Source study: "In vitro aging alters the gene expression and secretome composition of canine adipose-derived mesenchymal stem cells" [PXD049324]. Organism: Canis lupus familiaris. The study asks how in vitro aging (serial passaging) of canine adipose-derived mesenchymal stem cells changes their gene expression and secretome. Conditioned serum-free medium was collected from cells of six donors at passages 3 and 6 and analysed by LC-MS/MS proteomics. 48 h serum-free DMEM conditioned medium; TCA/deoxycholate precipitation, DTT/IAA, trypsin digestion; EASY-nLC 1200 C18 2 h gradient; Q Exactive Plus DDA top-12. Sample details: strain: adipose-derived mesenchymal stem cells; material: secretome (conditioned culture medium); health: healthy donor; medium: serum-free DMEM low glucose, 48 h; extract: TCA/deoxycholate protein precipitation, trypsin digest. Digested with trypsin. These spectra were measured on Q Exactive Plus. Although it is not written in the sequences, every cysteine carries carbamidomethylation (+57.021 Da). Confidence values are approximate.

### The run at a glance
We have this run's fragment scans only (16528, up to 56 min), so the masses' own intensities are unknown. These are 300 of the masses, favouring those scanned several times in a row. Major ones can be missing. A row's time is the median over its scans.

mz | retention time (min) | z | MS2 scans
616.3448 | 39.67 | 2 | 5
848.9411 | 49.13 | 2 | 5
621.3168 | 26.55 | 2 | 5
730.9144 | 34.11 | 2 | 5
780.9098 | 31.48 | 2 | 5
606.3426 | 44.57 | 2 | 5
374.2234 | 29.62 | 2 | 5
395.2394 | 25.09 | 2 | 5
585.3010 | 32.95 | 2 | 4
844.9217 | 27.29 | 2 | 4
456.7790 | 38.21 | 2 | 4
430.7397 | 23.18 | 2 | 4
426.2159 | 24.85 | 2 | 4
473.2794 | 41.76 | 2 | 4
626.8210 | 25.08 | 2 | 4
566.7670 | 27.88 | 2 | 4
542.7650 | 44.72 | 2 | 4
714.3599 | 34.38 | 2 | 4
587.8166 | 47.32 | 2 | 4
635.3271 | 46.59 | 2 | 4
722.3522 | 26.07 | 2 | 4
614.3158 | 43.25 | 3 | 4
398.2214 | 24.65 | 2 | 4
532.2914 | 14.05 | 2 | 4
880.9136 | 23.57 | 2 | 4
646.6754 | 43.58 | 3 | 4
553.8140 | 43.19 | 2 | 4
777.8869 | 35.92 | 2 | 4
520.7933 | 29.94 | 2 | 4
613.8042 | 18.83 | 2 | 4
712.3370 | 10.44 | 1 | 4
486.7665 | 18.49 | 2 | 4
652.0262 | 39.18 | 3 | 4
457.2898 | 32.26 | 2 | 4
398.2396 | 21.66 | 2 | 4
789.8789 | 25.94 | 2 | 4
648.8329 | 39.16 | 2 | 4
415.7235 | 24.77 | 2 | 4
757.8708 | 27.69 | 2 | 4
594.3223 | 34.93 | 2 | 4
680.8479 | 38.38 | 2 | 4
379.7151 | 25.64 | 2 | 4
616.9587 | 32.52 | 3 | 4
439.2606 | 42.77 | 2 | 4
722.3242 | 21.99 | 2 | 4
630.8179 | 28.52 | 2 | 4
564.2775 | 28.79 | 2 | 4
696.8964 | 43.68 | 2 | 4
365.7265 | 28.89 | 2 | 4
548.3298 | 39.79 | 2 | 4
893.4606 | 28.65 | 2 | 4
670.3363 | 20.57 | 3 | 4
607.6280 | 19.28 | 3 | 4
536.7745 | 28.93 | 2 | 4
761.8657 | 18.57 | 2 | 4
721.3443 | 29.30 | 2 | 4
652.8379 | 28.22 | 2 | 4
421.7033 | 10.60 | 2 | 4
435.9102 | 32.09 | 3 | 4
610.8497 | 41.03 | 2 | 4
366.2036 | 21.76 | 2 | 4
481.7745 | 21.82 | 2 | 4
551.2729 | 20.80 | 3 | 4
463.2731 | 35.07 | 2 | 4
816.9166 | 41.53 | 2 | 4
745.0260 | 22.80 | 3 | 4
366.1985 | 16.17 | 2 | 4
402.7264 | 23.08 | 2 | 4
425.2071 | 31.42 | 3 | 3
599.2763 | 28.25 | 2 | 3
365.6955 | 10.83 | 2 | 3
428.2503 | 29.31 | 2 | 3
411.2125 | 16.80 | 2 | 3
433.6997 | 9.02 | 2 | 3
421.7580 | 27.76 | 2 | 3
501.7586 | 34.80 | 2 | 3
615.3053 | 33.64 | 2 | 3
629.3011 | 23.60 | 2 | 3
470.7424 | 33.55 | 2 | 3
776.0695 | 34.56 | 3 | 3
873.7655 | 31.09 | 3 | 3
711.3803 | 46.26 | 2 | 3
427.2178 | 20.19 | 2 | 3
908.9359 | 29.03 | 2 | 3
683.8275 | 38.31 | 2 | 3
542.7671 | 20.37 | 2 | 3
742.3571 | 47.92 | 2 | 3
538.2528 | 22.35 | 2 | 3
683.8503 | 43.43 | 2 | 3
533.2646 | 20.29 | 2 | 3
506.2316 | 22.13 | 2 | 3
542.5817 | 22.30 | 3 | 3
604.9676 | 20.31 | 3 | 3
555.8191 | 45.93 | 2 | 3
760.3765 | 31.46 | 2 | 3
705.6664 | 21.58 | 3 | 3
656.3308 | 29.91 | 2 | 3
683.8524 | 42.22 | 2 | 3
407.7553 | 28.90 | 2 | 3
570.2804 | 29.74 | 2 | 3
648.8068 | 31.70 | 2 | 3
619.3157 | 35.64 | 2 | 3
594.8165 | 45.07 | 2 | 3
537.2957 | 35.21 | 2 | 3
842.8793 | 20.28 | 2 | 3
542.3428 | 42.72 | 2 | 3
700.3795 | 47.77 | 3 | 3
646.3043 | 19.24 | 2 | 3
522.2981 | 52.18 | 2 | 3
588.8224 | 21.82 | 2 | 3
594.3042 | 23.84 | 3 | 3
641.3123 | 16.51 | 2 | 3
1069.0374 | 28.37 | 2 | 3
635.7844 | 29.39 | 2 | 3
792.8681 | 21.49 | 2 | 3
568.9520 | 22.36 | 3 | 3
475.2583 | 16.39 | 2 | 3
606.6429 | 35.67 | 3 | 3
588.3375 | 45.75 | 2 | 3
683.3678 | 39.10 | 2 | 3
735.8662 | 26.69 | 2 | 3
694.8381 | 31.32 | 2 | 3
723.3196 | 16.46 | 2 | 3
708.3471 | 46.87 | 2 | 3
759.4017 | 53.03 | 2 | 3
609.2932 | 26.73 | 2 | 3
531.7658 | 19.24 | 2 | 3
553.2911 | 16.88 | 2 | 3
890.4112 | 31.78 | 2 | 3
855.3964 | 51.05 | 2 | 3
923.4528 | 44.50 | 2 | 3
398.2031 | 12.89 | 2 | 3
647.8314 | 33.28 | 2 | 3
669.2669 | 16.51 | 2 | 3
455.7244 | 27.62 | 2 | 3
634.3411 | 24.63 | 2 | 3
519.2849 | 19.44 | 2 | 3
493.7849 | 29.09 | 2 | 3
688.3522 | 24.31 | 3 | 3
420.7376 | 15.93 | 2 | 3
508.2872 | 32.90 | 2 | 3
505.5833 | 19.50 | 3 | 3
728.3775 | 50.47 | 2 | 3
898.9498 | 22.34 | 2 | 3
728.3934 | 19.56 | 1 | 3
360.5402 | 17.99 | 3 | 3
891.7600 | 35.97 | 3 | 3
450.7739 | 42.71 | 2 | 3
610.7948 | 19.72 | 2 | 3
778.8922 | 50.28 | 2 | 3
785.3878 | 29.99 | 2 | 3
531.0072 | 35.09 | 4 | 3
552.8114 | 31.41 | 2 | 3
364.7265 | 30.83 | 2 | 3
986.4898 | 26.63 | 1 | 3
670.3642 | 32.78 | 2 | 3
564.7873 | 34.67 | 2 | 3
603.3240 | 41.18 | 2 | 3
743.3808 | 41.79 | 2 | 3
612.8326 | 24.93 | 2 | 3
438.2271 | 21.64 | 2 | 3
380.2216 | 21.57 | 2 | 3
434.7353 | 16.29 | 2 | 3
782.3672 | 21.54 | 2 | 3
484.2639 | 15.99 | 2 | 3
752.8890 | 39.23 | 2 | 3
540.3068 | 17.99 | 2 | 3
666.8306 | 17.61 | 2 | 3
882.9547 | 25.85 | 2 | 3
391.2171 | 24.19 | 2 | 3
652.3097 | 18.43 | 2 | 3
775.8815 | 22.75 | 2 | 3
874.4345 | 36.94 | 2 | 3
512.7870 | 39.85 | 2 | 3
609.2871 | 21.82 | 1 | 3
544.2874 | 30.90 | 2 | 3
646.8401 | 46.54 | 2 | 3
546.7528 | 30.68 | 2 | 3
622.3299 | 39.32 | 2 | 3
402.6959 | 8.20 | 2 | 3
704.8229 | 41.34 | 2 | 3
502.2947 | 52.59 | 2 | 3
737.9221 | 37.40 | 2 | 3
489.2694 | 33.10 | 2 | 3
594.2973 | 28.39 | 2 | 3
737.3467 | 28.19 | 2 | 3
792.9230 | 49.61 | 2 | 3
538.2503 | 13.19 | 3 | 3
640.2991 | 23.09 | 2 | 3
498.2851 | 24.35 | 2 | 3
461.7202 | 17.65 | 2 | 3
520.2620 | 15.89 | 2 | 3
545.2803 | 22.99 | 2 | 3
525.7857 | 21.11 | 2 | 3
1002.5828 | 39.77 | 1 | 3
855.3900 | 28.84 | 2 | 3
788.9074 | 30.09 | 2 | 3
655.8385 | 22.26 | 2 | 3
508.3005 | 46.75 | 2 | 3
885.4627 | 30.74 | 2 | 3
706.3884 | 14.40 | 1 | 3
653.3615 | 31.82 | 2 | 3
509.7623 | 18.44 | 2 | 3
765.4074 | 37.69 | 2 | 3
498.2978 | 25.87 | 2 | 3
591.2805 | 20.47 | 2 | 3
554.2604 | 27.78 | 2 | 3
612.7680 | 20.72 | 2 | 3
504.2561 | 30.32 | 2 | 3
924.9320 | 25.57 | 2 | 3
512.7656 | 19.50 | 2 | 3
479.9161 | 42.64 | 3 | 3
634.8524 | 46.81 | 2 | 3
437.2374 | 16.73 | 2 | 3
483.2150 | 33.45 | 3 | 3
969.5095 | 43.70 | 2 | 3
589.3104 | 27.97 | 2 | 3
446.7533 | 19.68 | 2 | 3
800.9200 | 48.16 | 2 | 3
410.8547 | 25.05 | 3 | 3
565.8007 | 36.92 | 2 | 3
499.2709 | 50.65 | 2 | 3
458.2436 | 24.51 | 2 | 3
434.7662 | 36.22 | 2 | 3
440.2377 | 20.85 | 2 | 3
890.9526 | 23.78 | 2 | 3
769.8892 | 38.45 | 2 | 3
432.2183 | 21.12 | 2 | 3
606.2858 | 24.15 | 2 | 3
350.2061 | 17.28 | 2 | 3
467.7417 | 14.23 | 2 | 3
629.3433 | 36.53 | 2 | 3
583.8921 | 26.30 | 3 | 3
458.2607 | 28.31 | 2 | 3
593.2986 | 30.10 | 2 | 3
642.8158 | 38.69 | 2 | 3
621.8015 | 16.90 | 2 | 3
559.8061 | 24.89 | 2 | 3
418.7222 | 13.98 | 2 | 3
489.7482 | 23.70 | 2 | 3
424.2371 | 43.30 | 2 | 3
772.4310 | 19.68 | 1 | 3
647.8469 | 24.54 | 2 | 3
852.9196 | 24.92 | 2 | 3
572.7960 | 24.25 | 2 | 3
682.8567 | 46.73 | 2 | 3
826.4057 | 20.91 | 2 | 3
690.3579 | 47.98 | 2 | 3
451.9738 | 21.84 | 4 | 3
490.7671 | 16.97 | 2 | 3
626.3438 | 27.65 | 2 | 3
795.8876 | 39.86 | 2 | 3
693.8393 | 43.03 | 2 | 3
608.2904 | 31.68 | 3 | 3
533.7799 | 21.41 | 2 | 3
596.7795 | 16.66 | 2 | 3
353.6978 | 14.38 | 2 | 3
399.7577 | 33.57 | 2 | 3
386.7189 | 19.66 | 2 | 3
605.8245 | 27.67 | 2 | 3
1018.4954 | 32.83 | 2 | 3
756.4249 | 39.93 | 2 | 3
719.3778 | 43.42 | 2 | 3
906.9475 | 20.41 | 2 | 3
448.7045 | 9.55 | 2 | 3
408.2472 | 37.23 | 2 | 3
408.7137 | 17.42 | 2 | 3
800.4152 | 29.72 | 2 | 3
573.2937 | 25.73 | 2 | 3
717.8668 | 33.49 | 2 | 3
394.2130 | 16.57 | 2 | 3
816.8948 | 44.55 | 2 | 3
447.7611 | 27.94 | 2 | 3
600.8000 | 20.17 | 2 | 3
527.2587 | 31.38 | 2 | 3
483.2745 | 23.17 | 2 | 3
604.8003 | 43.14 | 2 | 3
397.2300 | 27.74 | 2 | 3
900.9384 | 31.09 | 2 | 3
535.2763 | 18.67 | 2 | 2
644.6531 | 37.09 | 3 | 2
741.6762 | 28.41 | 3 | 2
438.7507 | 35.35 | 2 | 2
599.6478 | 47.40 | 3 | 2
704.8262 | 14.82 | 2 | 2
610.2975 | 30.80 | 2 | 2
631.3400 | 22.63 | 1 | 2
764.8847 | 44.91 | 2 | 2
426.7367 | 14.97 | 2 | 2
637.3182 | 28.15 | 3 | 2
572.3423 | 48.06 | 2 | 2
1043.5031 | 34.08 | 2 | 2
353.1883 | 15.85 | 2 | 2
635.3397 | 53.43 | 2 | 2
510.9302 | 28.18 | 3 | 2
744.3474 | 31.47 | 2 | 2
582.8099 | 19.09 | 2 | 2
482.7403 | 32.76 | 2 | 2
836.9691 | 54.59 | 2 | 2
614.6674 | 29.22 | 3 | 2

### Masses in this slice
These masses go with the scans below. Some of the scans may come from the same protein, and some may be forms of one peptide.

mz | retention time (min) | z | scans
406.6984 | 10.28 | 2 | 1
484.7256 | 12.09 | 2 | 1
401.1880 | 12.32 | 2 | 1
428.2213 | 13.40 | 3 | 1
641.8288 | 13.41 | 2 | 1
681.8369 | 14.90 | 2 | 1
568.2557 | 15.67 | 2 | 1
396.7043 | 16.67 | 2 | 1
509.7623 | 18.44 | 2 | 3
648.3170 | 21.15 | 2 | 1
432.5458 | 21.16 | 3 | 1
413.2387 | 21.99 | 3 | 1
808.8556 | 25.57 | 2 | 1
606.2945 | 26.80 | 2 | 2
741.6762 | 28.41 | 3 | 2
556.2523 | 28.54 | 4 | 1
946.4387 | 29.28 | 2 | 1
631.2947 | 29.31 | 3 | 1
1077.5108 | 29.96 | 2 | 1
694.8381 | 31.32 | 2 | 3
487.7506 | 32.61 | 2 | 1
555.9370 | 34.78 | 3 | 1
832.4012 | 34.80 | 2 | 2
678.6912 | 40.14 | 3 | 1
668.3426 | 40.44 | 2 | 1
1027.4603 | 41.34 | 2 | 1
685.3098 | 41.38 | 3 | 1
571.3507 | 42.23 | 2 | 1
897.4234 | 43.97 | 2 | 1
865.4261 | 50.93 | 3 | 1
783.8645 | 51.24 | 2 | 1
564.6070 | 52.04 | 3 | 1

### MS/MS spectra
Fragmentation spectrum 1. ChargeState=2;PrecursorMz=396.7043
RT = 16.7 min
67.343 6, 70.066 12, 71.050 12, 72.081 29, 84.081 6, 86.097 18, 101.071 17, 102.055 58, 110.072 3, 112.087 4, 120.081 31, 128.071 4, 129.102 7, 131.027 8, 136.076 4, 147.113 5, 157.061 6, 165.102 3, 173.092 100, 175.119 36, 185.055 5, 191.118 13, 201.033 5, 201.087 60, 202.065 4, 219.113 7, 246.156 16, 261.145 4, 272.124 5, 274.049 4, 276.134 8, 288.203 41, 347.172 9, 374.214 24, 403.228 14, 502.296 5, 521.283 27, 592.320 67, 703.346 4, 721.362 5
Candidates:
* AEAFQAR (99%)
Annotated peaks:
Imm-Q 101.071
Imm-E 102.055
Imm-R-NH3 112.087
Imm-F 120.081
a(2) 173.092
y(1) 175.119
int. AF-CO 191.118
b(2) 201.087
int. AF 219.113
y(2) 246.156
y(4)++ 261.145
b(3) 272.124
int. FQ 276.134
int. AFQ 347.172
y(3) 374.214
y(4) 521.283
y(5) 592.320
y(6)-H2O 703.346
y(6) 721.362

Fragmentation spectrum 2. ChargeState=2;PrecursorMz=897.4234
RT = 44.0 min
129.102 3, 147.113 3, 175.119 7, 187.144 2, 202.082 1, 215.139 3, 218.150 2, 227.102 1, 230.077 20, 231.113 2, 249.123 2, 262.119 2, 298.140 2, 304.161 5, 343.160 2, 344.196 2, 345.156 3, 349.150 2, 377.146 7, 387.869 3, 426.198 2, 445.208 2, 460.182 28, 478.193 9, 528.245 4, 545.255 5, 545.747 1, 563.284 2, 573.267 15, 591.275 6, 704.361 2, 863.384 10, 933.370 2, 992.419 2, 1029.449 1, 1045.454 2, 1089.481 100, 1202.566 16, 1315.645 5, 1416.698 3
Candidates: no confident match

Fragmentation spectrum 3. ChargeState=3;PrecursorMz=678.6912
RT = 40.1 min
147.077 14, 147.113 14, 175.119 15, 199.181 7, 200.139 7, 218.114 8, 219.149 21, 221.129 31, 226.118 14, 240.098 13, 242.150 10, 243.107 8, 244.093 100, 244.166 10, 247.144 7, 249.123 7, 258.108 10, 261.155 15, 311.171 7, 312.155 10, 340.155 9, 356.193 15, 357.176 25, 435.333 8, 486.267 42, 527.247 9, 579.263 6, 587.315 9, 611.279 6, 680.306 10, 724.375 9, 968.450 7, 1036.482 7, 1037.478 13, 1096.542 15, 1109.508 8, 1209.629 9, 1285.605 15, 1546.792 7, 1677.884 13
Candidates:
* DQLIQNLLKEDHTPQNK (99%)
Annotated peaks:
y(1) 147.113
int. PQ 226.118
int. QL 242.150
int. QN 243.107
b(2) 244.093
y(2) 261.155
b(3)-NH3 340.155
int. IQN 356.193
b(3) 357.176
y(4) 486.267
y(5) 587.315
y(6) 724.375
y(8) 968.450
y(9) 1096.542
y(10) 1209.629
y(13)-H2O 1546.792
y(14) 1677.884

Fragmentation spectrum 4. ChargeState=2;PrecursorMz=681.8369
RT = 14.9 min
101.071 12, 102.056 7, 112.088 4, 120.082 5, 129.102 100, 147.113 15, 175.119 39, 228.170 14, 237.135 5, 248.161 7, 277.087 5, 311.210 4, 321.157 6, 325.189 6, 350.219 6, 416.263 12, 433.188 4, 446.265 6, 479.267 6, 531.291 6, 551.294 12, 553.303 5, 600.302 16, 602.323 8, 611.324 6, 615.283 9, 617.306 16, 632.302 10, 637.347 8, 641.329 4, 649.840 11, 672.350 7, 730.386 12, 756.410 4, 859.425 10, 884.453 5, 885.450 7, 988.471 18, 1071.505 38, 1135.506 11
Candidates:
* VKM[+15.9949]EEQADQIR (99%)
Annotated peaks:
Imm-Q 101.071
Imm-E 102.056
Imm-R-NH3 112.088
y(1) 175.119
b(2) 228.170
b(3)-CH4SO 311.210
y(3) 416.263
y(4) 531.291
y(10)-CH4SO++ 600.302
y(5) 602.323
b(5)-H2O 615.283
y(10)++ 632.302
precursor-CH4SO++ 649.840
y(6) 730.386
y(7) 859.425
y(8) 988.471
y(9)-CH4SO 1071.505
y(9) 1135.506

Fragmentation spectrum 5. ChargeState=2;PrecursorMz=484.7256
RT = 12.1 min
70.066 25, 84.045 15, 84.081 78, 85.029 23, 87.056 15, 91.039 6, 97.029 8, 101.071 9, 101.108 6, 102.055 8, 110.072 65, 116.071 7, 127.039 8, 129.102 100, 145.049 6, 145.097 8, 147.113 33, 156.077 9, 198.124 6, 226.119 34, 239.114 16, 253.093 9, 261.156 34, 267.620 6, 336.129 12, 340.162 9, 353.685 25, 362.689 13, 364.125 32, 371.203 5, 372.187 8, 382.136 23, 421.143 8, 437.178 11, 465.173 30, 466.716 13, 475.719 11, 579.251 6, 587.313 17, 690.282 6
Relative to scan 3, this peptide measures about 1065.62 Da lighter. Shared peaks include that scan's y(1), y(2) and y(5).
Candidates:
* EDHTPQNK (98%)
Annotated peaks:
Imm-P 70.066
Imm-E-H2O 84.045
Imm-K-NH3 84.081
Imm-N 87.056
Imm-Q 101.071
Imm-K 101.108
a(1) 102.055
Imm-H 110.072
y(1)-H2O 129.102
y(1) 147.113
int. PQ-CO 198.124
int. PQ 226.119
int. HT 239.114
int. DH 253.093
y(2) 261.156
int. PQN 340.162
y(6)-H2O++ 353.685
y(6)++ 362.689
b(3)-H2O 364.125
y(3)-H2O 371.203
y(3)-NH3 372.187
b(3) 382.136
b(4)-H2O 465.173
precursor-H2O++ 475.719
y(5) 587.313
b(6)-H2O 690.282

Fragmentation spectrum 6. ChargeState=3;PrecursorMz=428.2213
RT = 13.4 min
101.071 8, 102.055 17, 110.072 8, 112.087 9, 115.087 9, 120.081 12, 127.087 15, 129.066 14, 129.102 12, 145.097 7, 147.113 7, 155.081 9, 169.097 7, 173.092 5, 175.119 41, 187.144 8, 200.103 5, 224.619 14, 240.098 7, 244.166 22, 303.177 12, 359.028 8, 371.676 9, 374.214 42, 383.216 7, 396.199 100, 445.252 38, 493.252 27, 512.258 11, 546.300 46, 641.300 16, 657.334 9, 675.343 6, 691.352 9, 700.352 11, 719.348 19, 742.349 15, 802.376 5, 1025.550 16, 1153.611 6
Candidates:
* EQRPPETAAQR (99%)
Annotated peaks:
Imm-Q 101.071
a(1) 102.055
Imm-R-NH3 112.087
int. TA-CO 145.097
int. TA-H2O 155.081
int. TA 173.092
y(1) 175.119
int. AQ 200.103
b(2)-H2O 240.098
y(2) 303.177
y(3) 374.214
b(3)-H2O 396.199
y(4) 445.252
b(4)-H2O 493.252
y(5) 546.300
y(6)-H2O 657.334
y(6) 675.343
b(6)-H2O 719.348
y(9) 1025.550
y(10) 1153.611

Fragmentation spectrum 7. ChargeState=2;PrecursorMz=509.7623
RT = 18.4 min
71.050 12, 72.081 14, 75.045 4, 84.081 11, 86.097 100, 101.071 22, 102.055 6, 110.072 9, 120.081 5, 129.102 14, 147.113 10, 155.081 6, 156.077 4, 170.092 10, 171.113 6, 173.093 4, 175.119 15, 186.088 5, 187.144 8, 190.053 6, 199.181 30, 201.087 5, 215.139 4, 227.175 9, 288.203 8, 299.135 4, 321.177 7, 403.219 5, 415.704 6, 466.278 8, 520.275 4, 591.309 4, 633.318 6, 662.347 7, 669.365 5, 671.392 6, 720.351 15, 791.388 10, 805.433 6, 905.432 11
Candidates:
* LGQSSEELR (99%)
Annotated peaks:
Imm-L/I 86.097
Imm-Q 101.071
Imm-E 102.055
b(2) 171.113
y(1) 175.119
y(2) 288.203
y(7)-H2O++ 415.704
y(5) 633.318
y(6) 720.351
y(8) 905.432

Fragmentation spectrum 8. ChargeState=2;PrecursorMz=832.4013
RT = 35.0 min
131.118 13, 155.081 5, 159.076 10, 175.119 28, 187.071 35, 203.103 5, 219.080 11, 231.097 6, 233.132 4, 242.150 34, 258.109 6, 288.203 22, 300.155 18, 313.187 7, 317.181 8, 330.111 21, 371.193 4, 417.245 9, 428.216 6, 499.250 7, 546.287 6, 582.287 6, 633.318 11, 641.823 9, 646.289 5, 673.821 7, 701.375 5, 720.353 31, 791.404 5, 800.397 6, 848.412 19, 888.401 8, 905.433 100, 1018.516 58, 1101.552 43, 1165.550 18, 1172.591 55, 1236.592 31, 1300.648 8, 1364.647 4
Compared with scan 7, the neutral mass is about 645.28 Da heavier. Shared peaks include that scan's y(1), y(2), y(5), y(6) and y(8).
Candidates:
* GELQAM[+15.9949]LGQSSEELR (99%)
Annotated peaks:
a(2) 159.076
y(1) 175.119
b(2) 187.071
int. AM[+15.9949] 219.080
int. LQ 242.150
y(2) 288.203
b(3) 300.155
int. LQA 313.187
int. ELQ 371.193
y(3) 417.245
b(4) 428.216
b(5) 499.250
y(4) 546.287
b(6)-CH4SO 582.287
y(5) 633.318
b(6) 646.289
y(12)-H2O++ 673.821
y(6) 720.353
precursor-CH4SO++ 800.397
y(7) 848.412
y(8)-NH3 888.401
y(8) 905.433
y(9) 1018.516
y(10)-CH4SO 1101.552
y(10) 1165.550
y(11)-CH4SO 1172.591
y(11) 1236.592
y(12)-CH4SO 1300.648
y(12) 1364.647

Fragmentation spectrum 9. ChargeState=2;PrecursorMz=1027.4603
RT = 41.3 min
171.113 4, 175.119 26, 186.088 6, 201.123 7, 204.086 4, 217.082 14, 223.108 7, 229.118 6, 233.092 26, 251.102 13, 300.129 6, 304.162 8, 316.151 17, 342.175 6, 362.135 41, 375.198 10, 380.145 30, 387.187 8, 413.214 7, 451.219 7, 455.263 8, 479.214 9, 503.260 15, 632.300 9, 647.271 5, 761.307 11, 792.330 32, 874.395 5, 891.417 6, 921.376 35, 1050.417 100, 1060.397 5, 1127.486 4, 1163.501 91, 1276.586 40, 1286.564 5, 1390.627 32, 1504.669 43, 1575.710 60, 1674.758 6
Candidates:
* YSEVANNLIEECEQAER (99%)
Annotated peaks:
int. VA 171.113
y(1) 175.119
int. AN 186.088
int. EV-CO 201.123
int. SE 217.082
a(2) 223.108
int. EV 229.118
b(2)-H2O 233.092
b(2) 251.102
int. ANN 300.129
y(2) 304.162
int. SEV 316.151
int. NNL 342.175
b(3)-H2O 362.135
y(3) 375.198
b(3) 380.145
int. SEVA 387.187
int. ANNL 413.214
a(4) 451.219
int. NNLI 455.263
b(4) 479.214
y(4) 503.260
y(5) 632.300
b(6)-NH3 647.271
b(7)-NH3 761.307
y(6) 792.330
b(8)-NH3 874.395
b(8) 891.417
y(7) 921.376
y(8) 1050.417
y(9) 1163.501
y(10) 1276.586
y(11) 1390.627
y(12) 1504.669
y(13) 1575.710

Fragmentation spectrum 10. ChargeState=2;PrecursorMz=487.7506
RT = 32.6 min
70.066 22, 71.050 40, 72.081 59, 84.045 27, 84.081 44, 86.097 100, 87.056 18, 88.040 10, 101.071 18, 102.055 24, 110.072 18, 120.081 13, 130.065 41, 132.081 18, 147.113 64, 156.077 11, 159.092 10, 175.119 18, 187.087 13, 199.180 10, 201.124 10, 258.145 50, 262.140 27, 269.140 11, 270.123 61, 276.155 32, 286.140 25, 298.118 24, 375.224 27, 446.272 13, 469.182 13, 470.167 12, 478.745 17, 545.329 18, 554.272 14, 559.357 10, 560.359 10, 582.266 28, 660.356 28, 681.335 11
Candidates:
* QWDGLVEK (98%)
Annotated peaks:
Imm-V 72.081
Imm-E-H2O 84.045
Imm-K-NH3 84.081
Imm-L/I 86.097
Imm-D 88.040
a(1) 101.071
Imm-E 102.055
y(1) 147.113
Imm-W 159.092
y(2)-H2O 258.145
y(2) 276.155
int. DGL 286.140
b(2)-NH3 298.118
y(3) 375.224
b(4)-H2O 469.182
b(4)-NH3 470.167
precursor-H2O++ 478.745
y(5) 545.329
b(5)-H2O 582.266
y(6) 660.356
b(6)-H2O 681.335

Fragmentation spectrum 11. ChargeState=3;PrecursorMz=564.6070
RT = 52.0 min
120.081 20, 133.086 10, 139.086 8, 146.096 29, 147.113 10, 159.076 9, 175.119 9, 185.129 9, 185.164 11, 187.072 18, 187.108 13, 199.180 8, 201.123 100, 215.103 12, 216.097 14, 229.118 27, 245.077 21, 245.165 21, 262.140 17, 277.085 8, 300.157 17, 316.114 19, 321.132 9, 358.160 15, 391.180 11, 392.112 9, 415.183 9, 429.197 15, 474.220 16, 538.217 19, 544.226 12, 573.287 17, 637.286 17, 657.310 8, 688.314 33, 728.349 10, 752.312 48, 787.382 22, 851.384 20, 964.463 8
Candidates:
* DLADELALVDVM[+15.9949]EDK (99%)
Annotated peaks:
y(1) 147.113
int. AD-CO 159.076
int. LA 185.129
int. AD 187.072
int. VD-CO 187.108
a(2) 201.123
int. VD 215.103
b(2) 229.118
int. DE 245.077
y(2) 262.140
int. M[+15.9949]E 277.085
b(3) 300.157
int. ADE 316.114
int. DEL 358.160
y(3) 391.180
int. M[+15.9949]ED 392.112
b(4) 415.183
int. LADE 429.197
y(8)-NH3++ 474.220
y(4) 538.217
b(5) 544.226
y(5)-CH4SO 573.287
y(5) 637.286
b(6) 657.310
y(12)-NH3++ 688.314
b(7) 728.349
y(6) 752.312
y(7)-CH4SO 787.382
y(7) 851.384
y(8) 964.463

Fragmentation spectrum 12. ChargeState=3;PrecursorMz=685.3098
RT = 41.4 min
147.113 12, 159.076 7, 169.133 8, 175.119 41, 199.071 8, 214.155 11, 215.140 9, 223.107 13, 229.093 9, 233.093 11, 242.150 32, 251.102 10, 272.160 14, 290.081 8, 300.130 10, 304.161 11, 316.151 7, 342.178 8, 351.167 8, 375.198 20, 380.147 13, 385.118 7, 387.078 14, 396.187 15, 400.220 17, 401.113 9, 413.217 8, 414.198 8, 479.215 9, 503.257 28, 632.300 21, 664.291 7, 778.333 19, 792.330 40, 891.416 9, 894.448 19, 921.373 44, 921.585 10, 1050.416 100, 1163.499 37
The same neutral mass as scan 9, at another charge and at about the same time. Shared peaks include scan 9's y(2), y(3), y(4), y(5), y(6), y(7), y(8) and y(9).
Candidates:
* YSEVANNLIEECEQAER (99%)
Annotated peaks:
y(1) 175.119
a(2) 223.107
int. NN 229.093
b(2)-H2O 233.093
b(2) 251.102
int. EC 290.081
int. ANN 300.130
y(2) 304.161
int. SEV 316.151
int. NNL 342.178
y(3) 375.198
b(3) 380.147
int. ANNL 413.217
int. EVAN 414.198
b(4) 479.215
y(4) 503.257
y(5) 632.300
b(6) 664.291
b(7) 778.333
y(6) 792.330
b(8) 891.416
y(7) 921.373
y(8) 1050.416
y(9) 1163.499

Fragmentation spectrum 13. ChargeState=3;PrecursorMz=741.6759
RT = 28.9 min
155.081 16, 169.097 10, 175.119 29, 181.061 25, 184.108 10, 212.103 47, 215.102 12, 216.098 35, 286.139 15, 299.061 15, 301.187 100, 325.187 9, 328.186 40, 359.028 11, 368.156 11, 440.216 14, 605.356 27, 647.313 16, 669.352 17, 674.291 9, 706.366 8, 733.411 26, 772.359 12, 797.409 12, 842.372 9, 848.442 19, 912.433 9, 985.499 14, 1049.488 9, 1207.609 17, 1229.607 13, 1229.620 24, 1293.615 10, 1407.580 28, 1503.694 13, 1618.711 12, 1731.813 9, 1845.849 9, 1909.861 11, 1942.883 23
Candidates:
* SQPNLDNCPFHDQPHLM[+15.9949]R with an M+1 precursor (70%)
* SQPNLDNCPFHDQP[+15.9949]HLMR with an M+1 precursor (10%)
* anything else (20%)
The site of the modification is ambiguous.
Annotated peaks (top candidate):
y(1) 175.119
b(2) 216.098
int. PNL 325.187
int. PNLD 440.216
y(5)-CH4SO 605.356
y(10)++ 647.313
y(5) 669.352
y(6)-CH4SO 733.411
y(6) 797.409
y(7)-CH4SO 848.442
y(7) 912.433
y(8)-CH4SO 985.499
y(8) 1049.488
y(10)-CH4SO 1229.620
y(10) 1293.615
b(12)-H2O 1407.580
y(12)-CH4SO 1503.694
y(13)-CH4SO 1618.711
y(15)-CH4SO 1845.849
y(15) 1909.861

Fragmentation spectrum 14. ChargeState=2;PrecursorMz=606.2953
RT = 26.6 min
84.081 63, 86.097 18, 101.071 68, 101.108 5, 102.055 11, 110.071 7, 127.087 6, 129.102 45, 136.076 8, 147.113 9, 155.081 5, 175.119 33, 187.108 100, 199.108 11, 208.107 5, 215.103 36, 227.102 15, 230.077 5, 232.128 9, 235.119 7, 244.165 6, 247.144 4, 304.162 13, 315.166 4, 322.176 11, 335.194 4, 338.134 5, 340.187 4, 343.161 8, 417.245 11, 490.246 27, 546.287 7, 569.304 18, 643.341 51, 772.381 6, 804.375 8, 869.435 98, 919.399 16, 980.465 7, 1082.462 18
Candidates:
* DVQPEPELER (90%)
Annotated peaks:
Imm-L/I 86.097
Imm-Q 101.071
Imm-E 102.055
y(1) 175.119
a(2) 187.108
int. PE-CO 199.108
b(2) 215.103
int. PE 227.102
y(2) 304.162
a(3) 315.166
y(5)++ 322.176
int. PEL 340.187
b(3) 343.161
y(3) 417.245
y(8)-H2O++ 490.246
y(4) 546.287
y(5) 643.341
y(6) 772.381
y(7) 869.435
y(8)-NH3 980.465

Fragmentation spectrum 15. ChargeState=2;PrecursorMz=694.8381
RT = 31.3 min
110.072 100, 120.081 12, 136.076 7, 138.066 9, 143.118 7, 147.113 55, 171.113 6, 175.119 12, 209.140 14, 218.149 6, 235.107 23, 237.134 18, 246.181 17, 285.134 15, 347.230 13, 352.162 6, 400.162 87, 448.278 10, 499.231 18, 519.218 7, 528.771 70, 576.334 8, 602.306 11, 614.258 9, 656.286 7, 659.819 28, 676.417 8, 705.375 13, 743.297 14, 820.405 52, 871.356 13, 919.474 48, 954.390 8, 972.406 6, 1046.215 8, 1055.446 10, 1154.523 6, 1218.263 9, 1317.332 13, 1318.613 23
Candidates: none found

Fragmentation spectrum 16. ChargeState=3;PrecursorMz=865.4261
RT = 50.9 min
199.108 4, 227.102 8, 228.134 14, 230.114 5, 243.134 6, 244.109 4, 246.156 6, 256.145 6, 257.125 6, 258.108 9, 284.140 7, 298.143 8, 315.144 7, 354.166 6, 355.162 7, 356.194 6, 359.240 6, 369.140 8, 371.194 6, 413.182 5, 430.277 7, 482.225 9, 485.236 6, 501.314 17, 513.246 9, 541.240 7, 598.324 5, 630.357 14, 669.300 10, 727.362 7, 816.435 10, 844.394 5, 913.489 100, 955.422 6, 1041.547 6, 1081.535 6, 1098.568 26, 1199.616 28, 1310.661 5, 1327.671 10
Candidates:
* VQQELEPEAGWQTGQPWEAALAR (99%)
Annotated peaks:
int. EP-CO 199.108
int. EP 227.102
b(2) 228.134
int. QT 230.114
int. EL 243.134
int. GW 244.109
y(2) 246.156
int. PW-CO 256.145
int. QQ 257.125
int. QE 258.108
int. PW 284.140
int. WQ 315.144
int. PEAG 355.162
b(3) 356.194
y(3) 359.240
int. QEL 371.194
int. PWE 413.182
y(4) 430.277
b(4) 485.236
y(5) 501.314
int. QPWE 541.240
b(5) 598.324
y(6) 630.357
int. PEAGWQ 669.300
b(6) 727.362
y(7) 816.435
y(8) 913.489
y(9) 1041.547
y(10) 1098.568
y(11) 1199.616
y(12) 1327.671

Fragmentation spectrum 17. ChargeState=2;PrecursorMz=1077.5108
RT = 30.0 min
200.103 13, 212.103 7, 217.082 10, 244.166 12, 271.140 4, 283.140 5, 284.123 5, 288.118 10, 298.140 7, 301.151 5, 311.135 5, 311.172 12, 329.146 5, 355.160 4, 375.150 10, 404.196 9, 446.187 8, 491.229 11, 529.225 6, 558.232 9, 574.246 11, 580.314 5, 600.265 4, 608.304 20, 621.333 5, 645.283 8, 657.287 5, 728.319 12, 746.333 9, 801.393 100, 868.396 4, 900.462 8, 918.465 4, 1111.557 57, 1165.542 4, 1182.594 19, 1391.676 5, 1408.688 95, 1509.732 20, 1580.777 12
Candidates:
* ASSEAQATPEAPNVPNVSCPK (99%)
Annotated peaks:
int. AQ 200.103
int. PN 212.103
int. SE 217.082
y(2) 244.166
int. AQA 271.140
int. APN 283.140
int. SEA 288.118
int. PEA 298.140
int. QAT 301.151
int. EAQ-H2O 311.135
int. PNV 311.172
int. EAQ 329.146
b(4) 375.150
y(3) 404.196
b(5) 446.187
y(4) 491.229
int. PNVSC 558.232
b(6) 574.246
int. PEAPNV 608.304
int. PNVPNV 621.333
b(7) 645.283
b(8)-H2O 728.319
b(8) 746.333
y(7) 801.393
y(8) 900.462
y(10) 1111.557
y(11) 1182.594
y(13) 1408.688
y(14) 1509.732
y(15) 1580.777

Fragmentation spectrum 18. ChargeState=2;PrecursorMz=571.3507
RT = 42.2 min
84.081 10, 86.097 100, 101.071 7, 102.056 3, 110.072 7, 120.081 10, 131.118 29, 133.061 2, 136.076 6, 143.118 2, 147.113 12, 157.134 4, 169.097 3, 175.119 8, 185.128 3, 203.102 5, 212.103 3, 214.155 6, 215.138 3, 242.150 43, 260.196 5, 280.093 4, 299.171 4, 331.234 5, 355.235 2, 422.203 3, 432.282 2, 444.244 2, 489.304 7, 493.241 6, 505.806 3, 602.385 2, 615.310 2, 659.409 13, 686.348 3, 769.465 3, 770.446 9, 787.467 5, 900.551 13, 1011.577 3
Candidates:
* LQIQGLGTALK (99%)
Annotated peaks:
Imm-K-NH3 84.081
Imm-L/I 86.097
Imm-Q 101.071
y(1) 147.113
int. AL-CO 157.134
int. AL 185.128
a(2) 214.155
b(2) 242.150
y(2) 260.196
int. IQG 299.171
y(3) 331.234
b(3) 355.235
y(4) 432.282
y(5) 489.304
y(10)-H2O++ 505.806
y(6) 602.385
y(7) 659.409
y(8)-NH3 770.446
y(8) 787.467
y(9) 900.551
y(10)-NH3 1011.577

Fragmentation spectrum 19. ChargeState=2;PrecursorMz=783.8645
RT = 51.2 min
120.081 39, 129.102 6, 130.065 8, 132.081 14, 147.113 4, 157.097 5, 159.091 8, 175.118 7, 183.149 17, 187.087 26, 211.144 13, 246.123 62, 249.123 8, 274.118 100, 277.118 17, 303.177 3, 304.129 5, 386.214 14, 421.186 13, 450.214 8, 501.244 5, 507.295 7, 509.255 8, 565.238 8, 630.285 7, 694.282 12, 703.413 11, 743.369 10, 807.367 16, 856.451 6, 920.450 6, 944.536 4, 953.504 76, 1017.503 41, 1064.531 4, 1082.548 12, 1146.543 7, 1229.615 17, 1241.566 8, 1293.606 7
Candidates:
* SWFEPLLEDM[+15.9949]QR (99%)
Annotated peaks:
Imm-F 120.081
Imm-W 159.091
y(1) 175.118
int. PL-CO 183.149
int. PL 211.144
a(2) 246.123
int. FE-CO 249.123
b(2) 274.118
int. FE 277.118
y(2) 303.177
y(3)-CH4SO 386.214
b(3) 421.186
y(3) 450.214
y(4)-CH4SO 501.244
y(8)++ 509.255
y(4) 565.238
y(5)-CH4SO 630.285
y(5) 694.282
y(6)-CH4SO 743.369
y(6) 807.367
y(7)-CH4SO 856.451
y(7) 920.450
y(8)-CH4SO 953.504
y(8) 1017.503
y(9)-CH4SO 1082.548
y(9) 1146.543
y(10)-CH4SO 1229.615
y(10) 1293.606

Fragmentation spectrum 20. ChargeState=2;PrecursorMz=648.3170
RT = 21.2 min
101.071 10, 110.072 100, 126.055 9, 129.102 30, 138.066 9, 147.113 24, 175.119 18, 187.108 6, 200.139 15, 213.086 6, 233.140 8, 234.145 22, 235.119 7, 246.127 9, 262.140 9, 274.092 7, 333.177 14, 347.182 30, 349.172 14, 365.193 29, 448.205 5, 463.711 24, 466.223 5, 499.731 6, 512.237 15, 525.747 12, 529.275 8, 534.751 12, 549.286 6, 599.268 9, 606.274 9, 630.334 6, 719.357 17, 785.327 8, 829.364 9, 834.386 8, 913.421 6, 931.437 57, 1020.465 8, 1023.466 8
Candidates:
* NLHPDLGTDADK (99%)
Annotated peaks:
Imm-H 110.072
y(1)-H2O 129.102
y(1) 147.113
a(2) 200.139
int. PD 213.086
int. HP 235.119
y(2) 262.140
y(3) 333.177
b(3)-H2O 347.182
b(3) 365.193
y(4) 448.205
y(9)++ 466.223
y(10)-H2O++ 525.747
y(10)++ 534.751
int. PDLGTD 599.268
y(6) 606.274
y(7) 719.357
y(8) 834.386
y(9)-H2O 913.421
y(9) 931.437

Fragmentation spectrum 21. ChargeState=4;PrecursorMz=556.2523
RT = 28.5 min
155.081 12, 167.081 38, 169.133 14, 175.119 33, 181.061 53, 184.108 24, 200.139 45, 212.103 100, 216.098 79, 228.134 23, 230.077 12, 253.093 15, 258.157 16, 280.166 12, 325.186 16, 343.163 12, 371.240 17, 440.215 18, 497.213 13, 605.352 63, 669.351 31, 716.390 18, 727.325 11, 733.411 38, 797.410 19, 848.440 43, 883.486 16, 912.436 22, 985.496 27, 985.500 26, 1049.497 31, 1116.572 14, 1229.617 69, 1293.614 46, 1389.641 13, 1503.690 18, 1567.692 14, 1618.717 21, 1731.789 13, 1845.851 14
Candidates:
* SQPNLDNCPFHDQPHLM[+15.9949]R (99%)
Annotated peaks:
y(1) 175.119
b(2) 216.098
y(2)-CH4SO 258.157
int. PNL 325.186
int. NLD 343.163
y(3)-CH4SO 371.240
int. PNLD 440.215
int. PFHD 497.213
y(5)-CH4SO 605.352
y(5) 669.351
y(11)++ 727.325
y(6)-CH4SO 733.411
y(6) 797.410
y(7)-CH4SO 848.440
y(7) 912.436
y(8)-CH4SO 985.496
y(8) 1049.497
y(10)-CH4SO 1229.617
y(10) 1293.614
y(11)-CH4SO 1389.641
y(12)-CH4SO 1503.690
y(12) 1567.692
y(13)-CH4SO 1618.717
y(15)-CH4SO 1845.851

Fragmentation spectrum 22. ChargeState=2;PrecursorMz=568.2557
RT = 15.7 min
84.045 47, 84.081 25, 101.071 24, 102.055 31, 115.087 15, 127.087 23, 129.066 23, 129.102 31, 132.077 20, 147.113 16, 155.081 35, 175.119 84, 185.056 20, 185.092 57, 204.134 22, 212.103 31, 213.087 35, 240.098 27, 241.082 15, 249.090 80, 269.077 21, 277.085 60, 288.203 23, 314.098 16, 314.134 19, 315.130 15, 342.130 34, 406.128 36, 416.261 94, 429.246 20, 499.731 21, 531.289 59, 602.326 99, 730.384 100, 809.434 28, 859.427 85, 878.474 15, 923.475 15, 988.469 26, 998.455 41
Against scan 4, the neutral mass is about 227.16 Da lighter. Shared peaks include that scan's y(1), y(3), y(4), y(5), y(6), y(7) and y(8).
Candidates:
* M[+15.9949]EEQADQIR (99%)
Annotated peaks:
Imm-E-H2O 84.045
Imm-Q 101.071
Imm-E 102.055
y(1) 175.119
b(2)-CH4SO 213.087
a(2) 249.090
b(2) 277.085
y(2) 288.203
int. QAD 315.130
b(3)-CH4SO 342.130
b(3) 406.128
y(3) 416.261
y(4) 531.289
y(5) 602.326
y(6) 730.384
y(7) 859.427
y(8) 988.469

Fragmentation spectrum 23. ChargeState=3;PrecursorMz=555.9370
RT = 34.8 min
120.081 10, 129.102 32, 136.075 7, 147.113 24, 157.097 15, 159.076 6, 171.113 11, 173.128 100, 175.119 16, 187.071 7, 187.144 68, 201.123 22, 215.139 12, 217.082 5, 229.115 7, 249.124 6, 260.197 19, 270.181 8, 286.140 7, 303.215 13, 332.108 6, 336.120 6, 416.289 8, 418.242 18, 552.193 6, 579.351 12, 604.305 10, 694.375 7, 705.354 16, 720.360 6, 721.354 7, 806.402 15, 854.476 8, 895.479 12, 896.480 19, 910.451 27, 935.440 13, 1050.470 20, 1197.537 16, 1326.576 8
Candidates:
* GELQAM[+15.9949]LGQSSEELR with an M+2 precursor (40%)
* anything else (60%)
Annotated peaks:
a(2) 159.076
y(1) 175.119
b(2) 187.071
y(6) 720.360

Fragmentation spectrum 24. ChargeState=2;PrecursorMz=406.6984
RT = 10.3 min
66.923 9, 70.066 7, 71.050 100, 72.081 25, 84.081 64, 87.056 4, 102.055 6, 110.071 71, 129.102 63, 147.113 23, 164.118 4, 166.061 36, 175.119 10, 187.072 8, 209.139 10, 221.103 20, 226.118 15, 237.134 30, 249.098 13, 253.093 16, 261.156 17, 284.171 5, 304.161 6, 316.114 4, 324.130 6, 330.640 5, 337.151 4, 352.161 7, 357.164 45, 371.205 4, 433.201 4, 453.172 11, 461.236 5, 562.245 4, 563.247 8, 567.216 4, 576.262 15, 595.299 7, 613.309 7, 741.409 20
Candidates:
* VHDAENK (99%)
Annotated peaks:
Imm-V 72.081
Imm-K-NH3 84.081
Imm-N 87.056
Imm-E 102.055
Imm-H 110.071
y(1)-H2O 129.102
y(1) 147.113
a(2) 209.139
b(2) 237.134
y(2) 261.156
int. DAE 316.114
int. HDA 324.130
b(3) 352.161
y(6)++ 357.164
int. HDAE 453.172
y(4) 461.236
y(5) 576.262

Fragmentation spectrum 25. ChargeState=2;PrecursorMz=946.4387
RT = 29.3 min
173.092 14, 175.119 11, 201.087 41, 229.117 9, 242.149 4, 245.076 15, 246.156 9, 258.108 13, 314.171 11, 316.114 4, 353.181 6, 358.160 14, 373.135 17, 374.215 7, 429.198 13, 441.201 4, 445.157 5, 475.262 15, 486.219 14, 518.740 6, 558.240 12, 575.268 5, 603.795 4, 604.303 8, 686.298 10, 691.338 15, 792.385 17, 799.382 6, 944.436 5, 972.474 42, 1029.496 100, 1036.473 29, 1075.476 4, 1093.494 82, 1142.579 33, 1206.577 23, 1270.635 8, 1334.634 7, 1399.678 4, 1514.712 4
Candidates:
* AELDEQLGPM[+15.9949]TSETQAR (99%)
Annotated peaks:
a(2) 173.092
y(1) 175.119
b(2) 201.087
int. LD 229.117
int. QL 242.149
int. DE 245.076
y(2) 246.156
int. EQ 258.108
b(3) 314.171
int. ELD 358.160
int. DEQ 373.135
y(3) 374.215
b(4) 429.198
y(4) 475.262
int. LDEQ 486.219
y(9)++ 518.740
b(5) 558.240
y(11)++ 603.795
y(5) 604.303
b(6) 686.298
y(6) 691.338
y(7) 792.385
b(7) 799.382
y(9)-CH4SO 972.474
y(10)-CH4SO 1029.496
y(9) 1036.473
y(10)-H2O 1075.476
y(10) 1093.494
y(11)-CH4SO 1142.579
y(11) 1206.577
y(12)-CH4SO 1270.635
y(12) 1334.634
y(13)-CH4SO 1399.678
y(14)-CH4SO 1514.712

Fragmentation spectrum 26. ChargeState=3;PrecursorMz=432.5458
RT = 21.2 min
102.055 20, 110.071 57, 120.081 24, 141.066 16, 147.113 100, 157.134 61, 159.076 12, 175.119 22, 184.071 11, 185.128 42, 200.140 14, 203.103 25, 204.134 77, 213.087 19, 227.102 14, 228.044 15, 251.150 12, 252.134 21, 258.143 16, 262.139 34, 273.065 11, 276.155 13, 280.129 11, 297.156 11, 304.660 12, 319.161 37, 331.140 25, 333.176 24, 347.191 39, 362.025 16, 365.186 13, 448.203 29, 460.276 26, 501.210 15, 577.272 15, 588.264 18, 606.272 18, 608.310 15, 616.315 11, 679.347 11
Same neutral mass as scan 20, in a different charge state and at about the same time. Recurring here: scan 20's y(1), y(2), y(3), y(4) and y(6).
Candidates:
* NLHPDLGTDADK (99%)
Annotated peaks:
Imm-H 110.071
y(1) 147.113
a(2) 200.140
y(2) 262.139
y(3) 333.176
y(4) 448.203
b(5) 577.272
y(6)-H2O 588.264
y(6) 606.272

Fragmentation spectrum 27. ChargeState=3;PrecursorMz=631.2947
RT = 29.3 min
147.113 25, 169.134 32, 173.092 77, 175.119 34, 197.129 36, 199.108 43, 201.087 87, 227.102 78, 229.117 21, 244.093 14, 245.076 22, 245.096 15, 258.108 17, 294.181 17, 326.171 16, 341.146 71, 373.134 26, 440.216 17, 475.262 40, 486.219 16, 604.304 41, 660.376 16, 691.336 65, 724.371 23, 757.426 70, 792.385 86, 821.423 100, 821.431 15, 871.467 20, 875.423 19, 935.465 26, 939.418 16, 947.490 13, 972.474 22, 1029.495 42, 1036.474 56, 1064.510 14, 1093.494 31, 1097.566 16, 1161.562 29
Same neutral mass as scan 25, in a different charge state and at about the same time. The peaks in common include that scan's b(2), y(1), y(4), y(5), y(6), y(7), y(9) and y(10).
Candidates:
* AELDEQLGPM[+15.9949]TSETQAR (99%)
Annotated peaks:
a(2) 173.092
y(1) 175.119
b(2) 201.087
int. DEQ 373.134
y(4) 475.262
int. LDEQ 486.219
y(5) 604.304
y(6) 691.336
y(7) 792.385
y(8)-CH4SO 875.423
y(8) 939.418
y(9)-CH4SO 972.474
y(10)-CH4SO 1029.495
y(9) 1036.474
y(10) 1093.494
Looks chimeric with: VPENPPSM[+15.9949]VFK (2+), giving y(1) 147.113, b(2) 197.129, y(2) 294.181, b(3) 326.171, b(4) 440.216, y(6) 724.371, y(7) 821.423, y(8) 935.465, y(9) 1064.510, y(10) 1161.562

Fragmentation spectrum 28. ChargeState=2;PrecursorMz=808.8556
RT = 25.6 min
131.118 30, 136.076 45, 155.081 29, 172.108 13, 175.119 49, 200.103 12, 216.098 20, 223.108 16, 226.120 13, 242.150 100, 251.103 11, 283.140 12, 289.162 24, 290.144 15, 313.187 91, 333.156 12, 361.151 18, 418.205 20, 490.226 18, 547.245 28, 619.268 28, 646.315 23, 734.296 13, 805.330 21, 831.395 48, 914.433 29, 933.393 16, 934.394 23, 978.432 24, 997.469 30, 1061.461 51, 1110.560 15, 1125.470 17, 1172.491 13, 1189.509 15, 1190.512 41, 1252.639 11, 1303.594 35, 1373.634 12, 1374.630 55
Candidates:
* GASYLM[+15.9949]M[+15.9949]GQVEENR (99%)
Annotated peaks:
Imm-Y 136.076
y(1) 175.119
b(3) 216.098
y(2) 289.162
b(4)-H2O 361.151
y(3) 418.205
y(4) 547.245
y(5) 646.315
y(7) 831.395
y(8)-CH4SO 914.433
y(8) 978.432
y(9)-CH4SO 1061.461
y(9) 1125.470
Looks chimeric with: IQALQQQADEAEDR (2+), giving b(2) 242.150, y(2) 290.144, b(3) 313.187, y(4) 490.226, y(5) 619.268, y(6) 734.296, y(7) 805.330, y(8) 933.393, y(10) 1189.509, y(12) 1373.634

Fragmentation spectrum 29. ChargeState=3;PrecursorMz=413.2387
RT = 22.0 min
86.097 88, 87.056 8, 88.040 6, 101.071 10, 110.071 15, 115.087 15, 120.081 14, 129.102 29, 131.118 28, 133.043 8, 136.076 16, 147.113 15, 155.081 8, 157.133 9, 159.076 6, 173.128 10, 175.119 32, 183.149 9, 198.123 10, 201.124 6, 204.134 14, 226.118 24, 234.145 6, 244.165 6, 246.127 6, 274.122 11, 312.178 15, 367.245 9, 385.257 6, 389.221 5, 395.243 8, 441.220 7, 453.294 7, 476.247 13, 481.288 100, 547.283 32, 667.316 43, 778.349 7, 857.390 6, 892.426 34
Candidates:
* RPLNPLASGQGK (99%)
Annotated peaks:
Imm-L/I 86.097
Imm-N 87.056
Imm-Q 101.071
y(1)-H2O 129.102
y(1) 147.113
int. AS 159.076
b(3)-H2O++ 175.119
y(2) 204.134
b(3) 367.245
a(4) 453.294
y(5) 476.247
b(4) 481.288
y(6) 547.283

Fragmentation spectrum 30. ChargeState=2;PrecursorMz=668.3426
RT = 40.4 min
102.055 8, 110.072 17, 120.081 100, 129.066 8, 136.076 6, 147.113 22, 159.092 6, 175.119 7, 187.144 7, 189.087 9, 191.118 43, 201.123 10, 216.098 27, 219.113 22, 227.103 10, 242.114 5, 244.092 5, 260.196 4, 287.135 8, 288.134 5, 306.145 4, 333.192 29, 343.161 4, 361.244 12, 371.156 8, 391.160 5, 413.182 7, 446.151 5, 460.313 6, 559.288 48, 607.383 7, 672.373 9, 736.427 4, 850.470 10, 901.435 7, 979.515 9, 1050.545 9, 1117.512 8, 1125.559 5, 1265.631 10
Candidates: not identified
Some peaks fit a peptide that may have been co-isolated: FASENDLPEWK (2+), giving y(1) 147.113, b(2) 219.113, b(3) 306.145, y(2) 333.192, y(4) 559.288, y(5) 672.373, y(7) 901.435, y(9) 1117.512

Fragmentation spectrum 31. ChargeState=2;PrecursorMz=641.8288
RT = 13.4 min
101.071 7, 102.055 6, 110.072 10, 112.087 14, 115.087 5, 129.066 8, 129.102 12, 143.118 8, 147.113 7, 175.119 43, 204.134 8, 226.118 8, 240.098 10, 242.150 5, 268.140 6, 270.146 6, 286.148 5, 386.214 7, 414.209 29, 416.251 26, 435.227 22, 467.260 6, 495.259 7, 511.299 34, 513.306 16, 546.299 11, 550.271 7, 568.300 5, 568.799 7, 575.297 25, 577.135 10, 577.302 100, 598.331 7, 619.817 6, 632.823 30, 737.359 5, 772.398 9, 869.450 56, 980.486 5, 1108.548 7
Candidates:
* EQRPPETAAQR (99%)
Annotated peaks:
Imm-Q 101.071
a(1) 102.055
Imm-R-NH3 112.087
y(1) 175.119
b(2)-H2O 240.098
y(2)-NH3 286.148
a(3) 386.214
b(3) 414.209
y(8)++ 435.227
y(5) 546.299
y(10)-H2O++ 568.300
y(10)-NH3++ 568.799
y(10)++ 577.302
precursor-H2O++ 632.823
b(6) 737.359
y(7) 772.398
y(8) 869.450
b(9) 980.486
b(10) 1108.548

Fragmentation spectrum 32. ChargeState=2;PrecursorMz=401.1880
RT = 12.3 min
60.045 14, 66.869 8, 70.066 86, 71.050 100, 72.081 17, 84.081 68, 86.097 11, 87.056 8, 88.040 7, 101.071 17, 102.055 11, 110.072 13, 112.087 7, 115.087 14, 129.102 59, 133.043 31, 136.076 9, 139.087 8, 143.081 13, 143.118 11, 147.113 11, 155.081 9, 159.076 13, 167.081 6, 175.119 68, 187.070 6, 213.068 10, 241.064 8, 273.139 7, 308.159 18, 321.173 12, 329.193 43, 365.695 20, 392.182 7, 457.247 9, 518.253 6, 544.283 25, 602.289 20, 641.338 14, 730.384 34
Candidates:
* CPSQPGR (99%)
Annotated peaks:
Imm-S 60.045
Imm-P 70.066
Imm-Q 101.071
Imm-R-NH3 112.087
a(1) 133.043
y(1) 175.119
y(6)++ 321.173
y(3) 329.193
precursor-H2O++ 392.182
y(4) 457.247
y(5) 544.283
y(6) 641.338

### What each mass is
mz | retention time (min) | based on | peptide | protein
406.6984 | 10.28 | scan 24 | VHDAENK | ERO1A
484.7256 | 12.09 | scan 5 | EDHTPQNK | LDHA
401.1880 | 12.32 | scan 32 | CPSQPGR | PCOLCE
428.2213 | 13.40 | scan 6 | EQRPPETAAQR | ERO1A
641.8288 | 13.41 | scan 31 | EQRPPETAAQR | ERO1A
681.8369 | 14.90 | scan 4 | VKM[+15.9949]EEQADQIR | APOE
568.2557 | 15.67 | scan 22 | M[+15.9949]EEQADQIR | APOE
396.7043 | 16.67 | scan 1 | AEAFQAR | APOE
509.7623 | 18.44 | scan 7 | LGQSSEELR | APOE
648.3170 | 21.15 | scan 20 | NLHPDLGTDADK | LDHA
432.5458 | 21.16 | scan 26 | NLHPDLGTDADK | LDHA
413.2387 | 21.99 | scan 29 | RPLNPLASGQGK | ERO1A
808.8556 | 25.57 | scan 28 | GASYLM[+15.9949]M[+15.9949]GQVEENR | PCOLCE
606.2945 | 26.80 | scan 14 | DVQPEPELER | APOE
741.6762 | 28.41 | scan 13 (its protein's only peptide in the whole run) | SQPNLDNCPFHDQPHLM[+15.9949]R with an M+1 precursor (site uncertain) | Cystatin domain-containing protein (A0A8C0P7S5) (rests on one peptide)
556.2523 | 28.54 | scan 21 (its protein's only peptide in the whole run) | SQPNLDNCPFHDQPHLM[+15.9949]R | Cystatin domain-containing protein (A0A8C0P7S5) (rests on one peptide)
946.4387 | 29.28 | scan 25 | AELDEQLGPM[+15.9949]TSETQAR | APOE
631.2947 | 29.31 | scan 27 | AELDEQLGPM[+15.9949]TSETQAR | APOE
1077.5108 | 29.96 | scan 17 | ASSEAQATPEAPNVPNVSCPK | PCOLCE
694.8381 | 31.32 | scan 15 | not assigned | -
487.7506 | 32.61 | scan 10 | QWDGLVEK | APOE
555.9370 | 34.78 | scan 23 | GELQAM[+15.9949]LGQSSEELR with an M+2 precursor (only a guess) | APOE, if the peptide is right
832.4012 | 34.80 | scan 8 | GELQAM[+15.9949]LGQSSEELR | APOE
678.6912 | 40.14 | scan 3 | DQLIQNLLKEDHTPQNK | LDHA
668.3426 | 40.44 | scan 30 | not assigned | -
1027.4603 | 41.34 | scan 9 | YSEVANNLIEECEQAER | ERO1A
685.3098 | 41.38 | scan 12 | YSEVANNLIEECEQAER | ERO1A
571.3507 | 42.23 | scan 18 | LQIQGLGTALK | ERO1A
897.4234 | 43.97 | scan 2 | not assigned | -
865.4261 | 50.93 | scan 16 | VQQELEPEAGWQTGQPWEAALAR | APOE
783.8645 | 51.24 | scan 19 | SWFEPLLEDM[+15.9949]QR | APOE
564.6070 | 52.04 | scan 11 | DLADELALVDVM[+15.9949]EDK | LDHA

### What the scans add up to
- Scans 1, 4, 7, 8, 10, 14, 16, 19, 22, 25 and 27: 10 peptides of Apolipoprotein E (APOE, P18649). These scans cover residues 19-28, 34-56, 100-116, 144-158, 265-275, 278-284 and 287-306 of its 323 residues. Scan 23 may belong here too.
- Scans 3, 5, 11, 20 and 26: 4 peptides of L-lactate dehydrogenase (LDHA, A0A8C0PCN9). These scans cover residues 65-81, 102-116 and 272-283 of its 391 residues.
- Scans 6, 9, 12, 18, 24, 29 and 31: 5 peptides of ERO1-like protein alpha (ERO1A, A0A8I3MR85). These scans cover residues 204-214, 300-316, 396-407, 515-521 and 583-593 of its 648 residues.
- Scans 17, 28 and 32: 3 peptides of Procollagen C-endopeptidase enhancer (PCOLCE, A0A8C0SJ81). These scans cover residues 309-329, 404-417 and 446-452 of its 458 residues.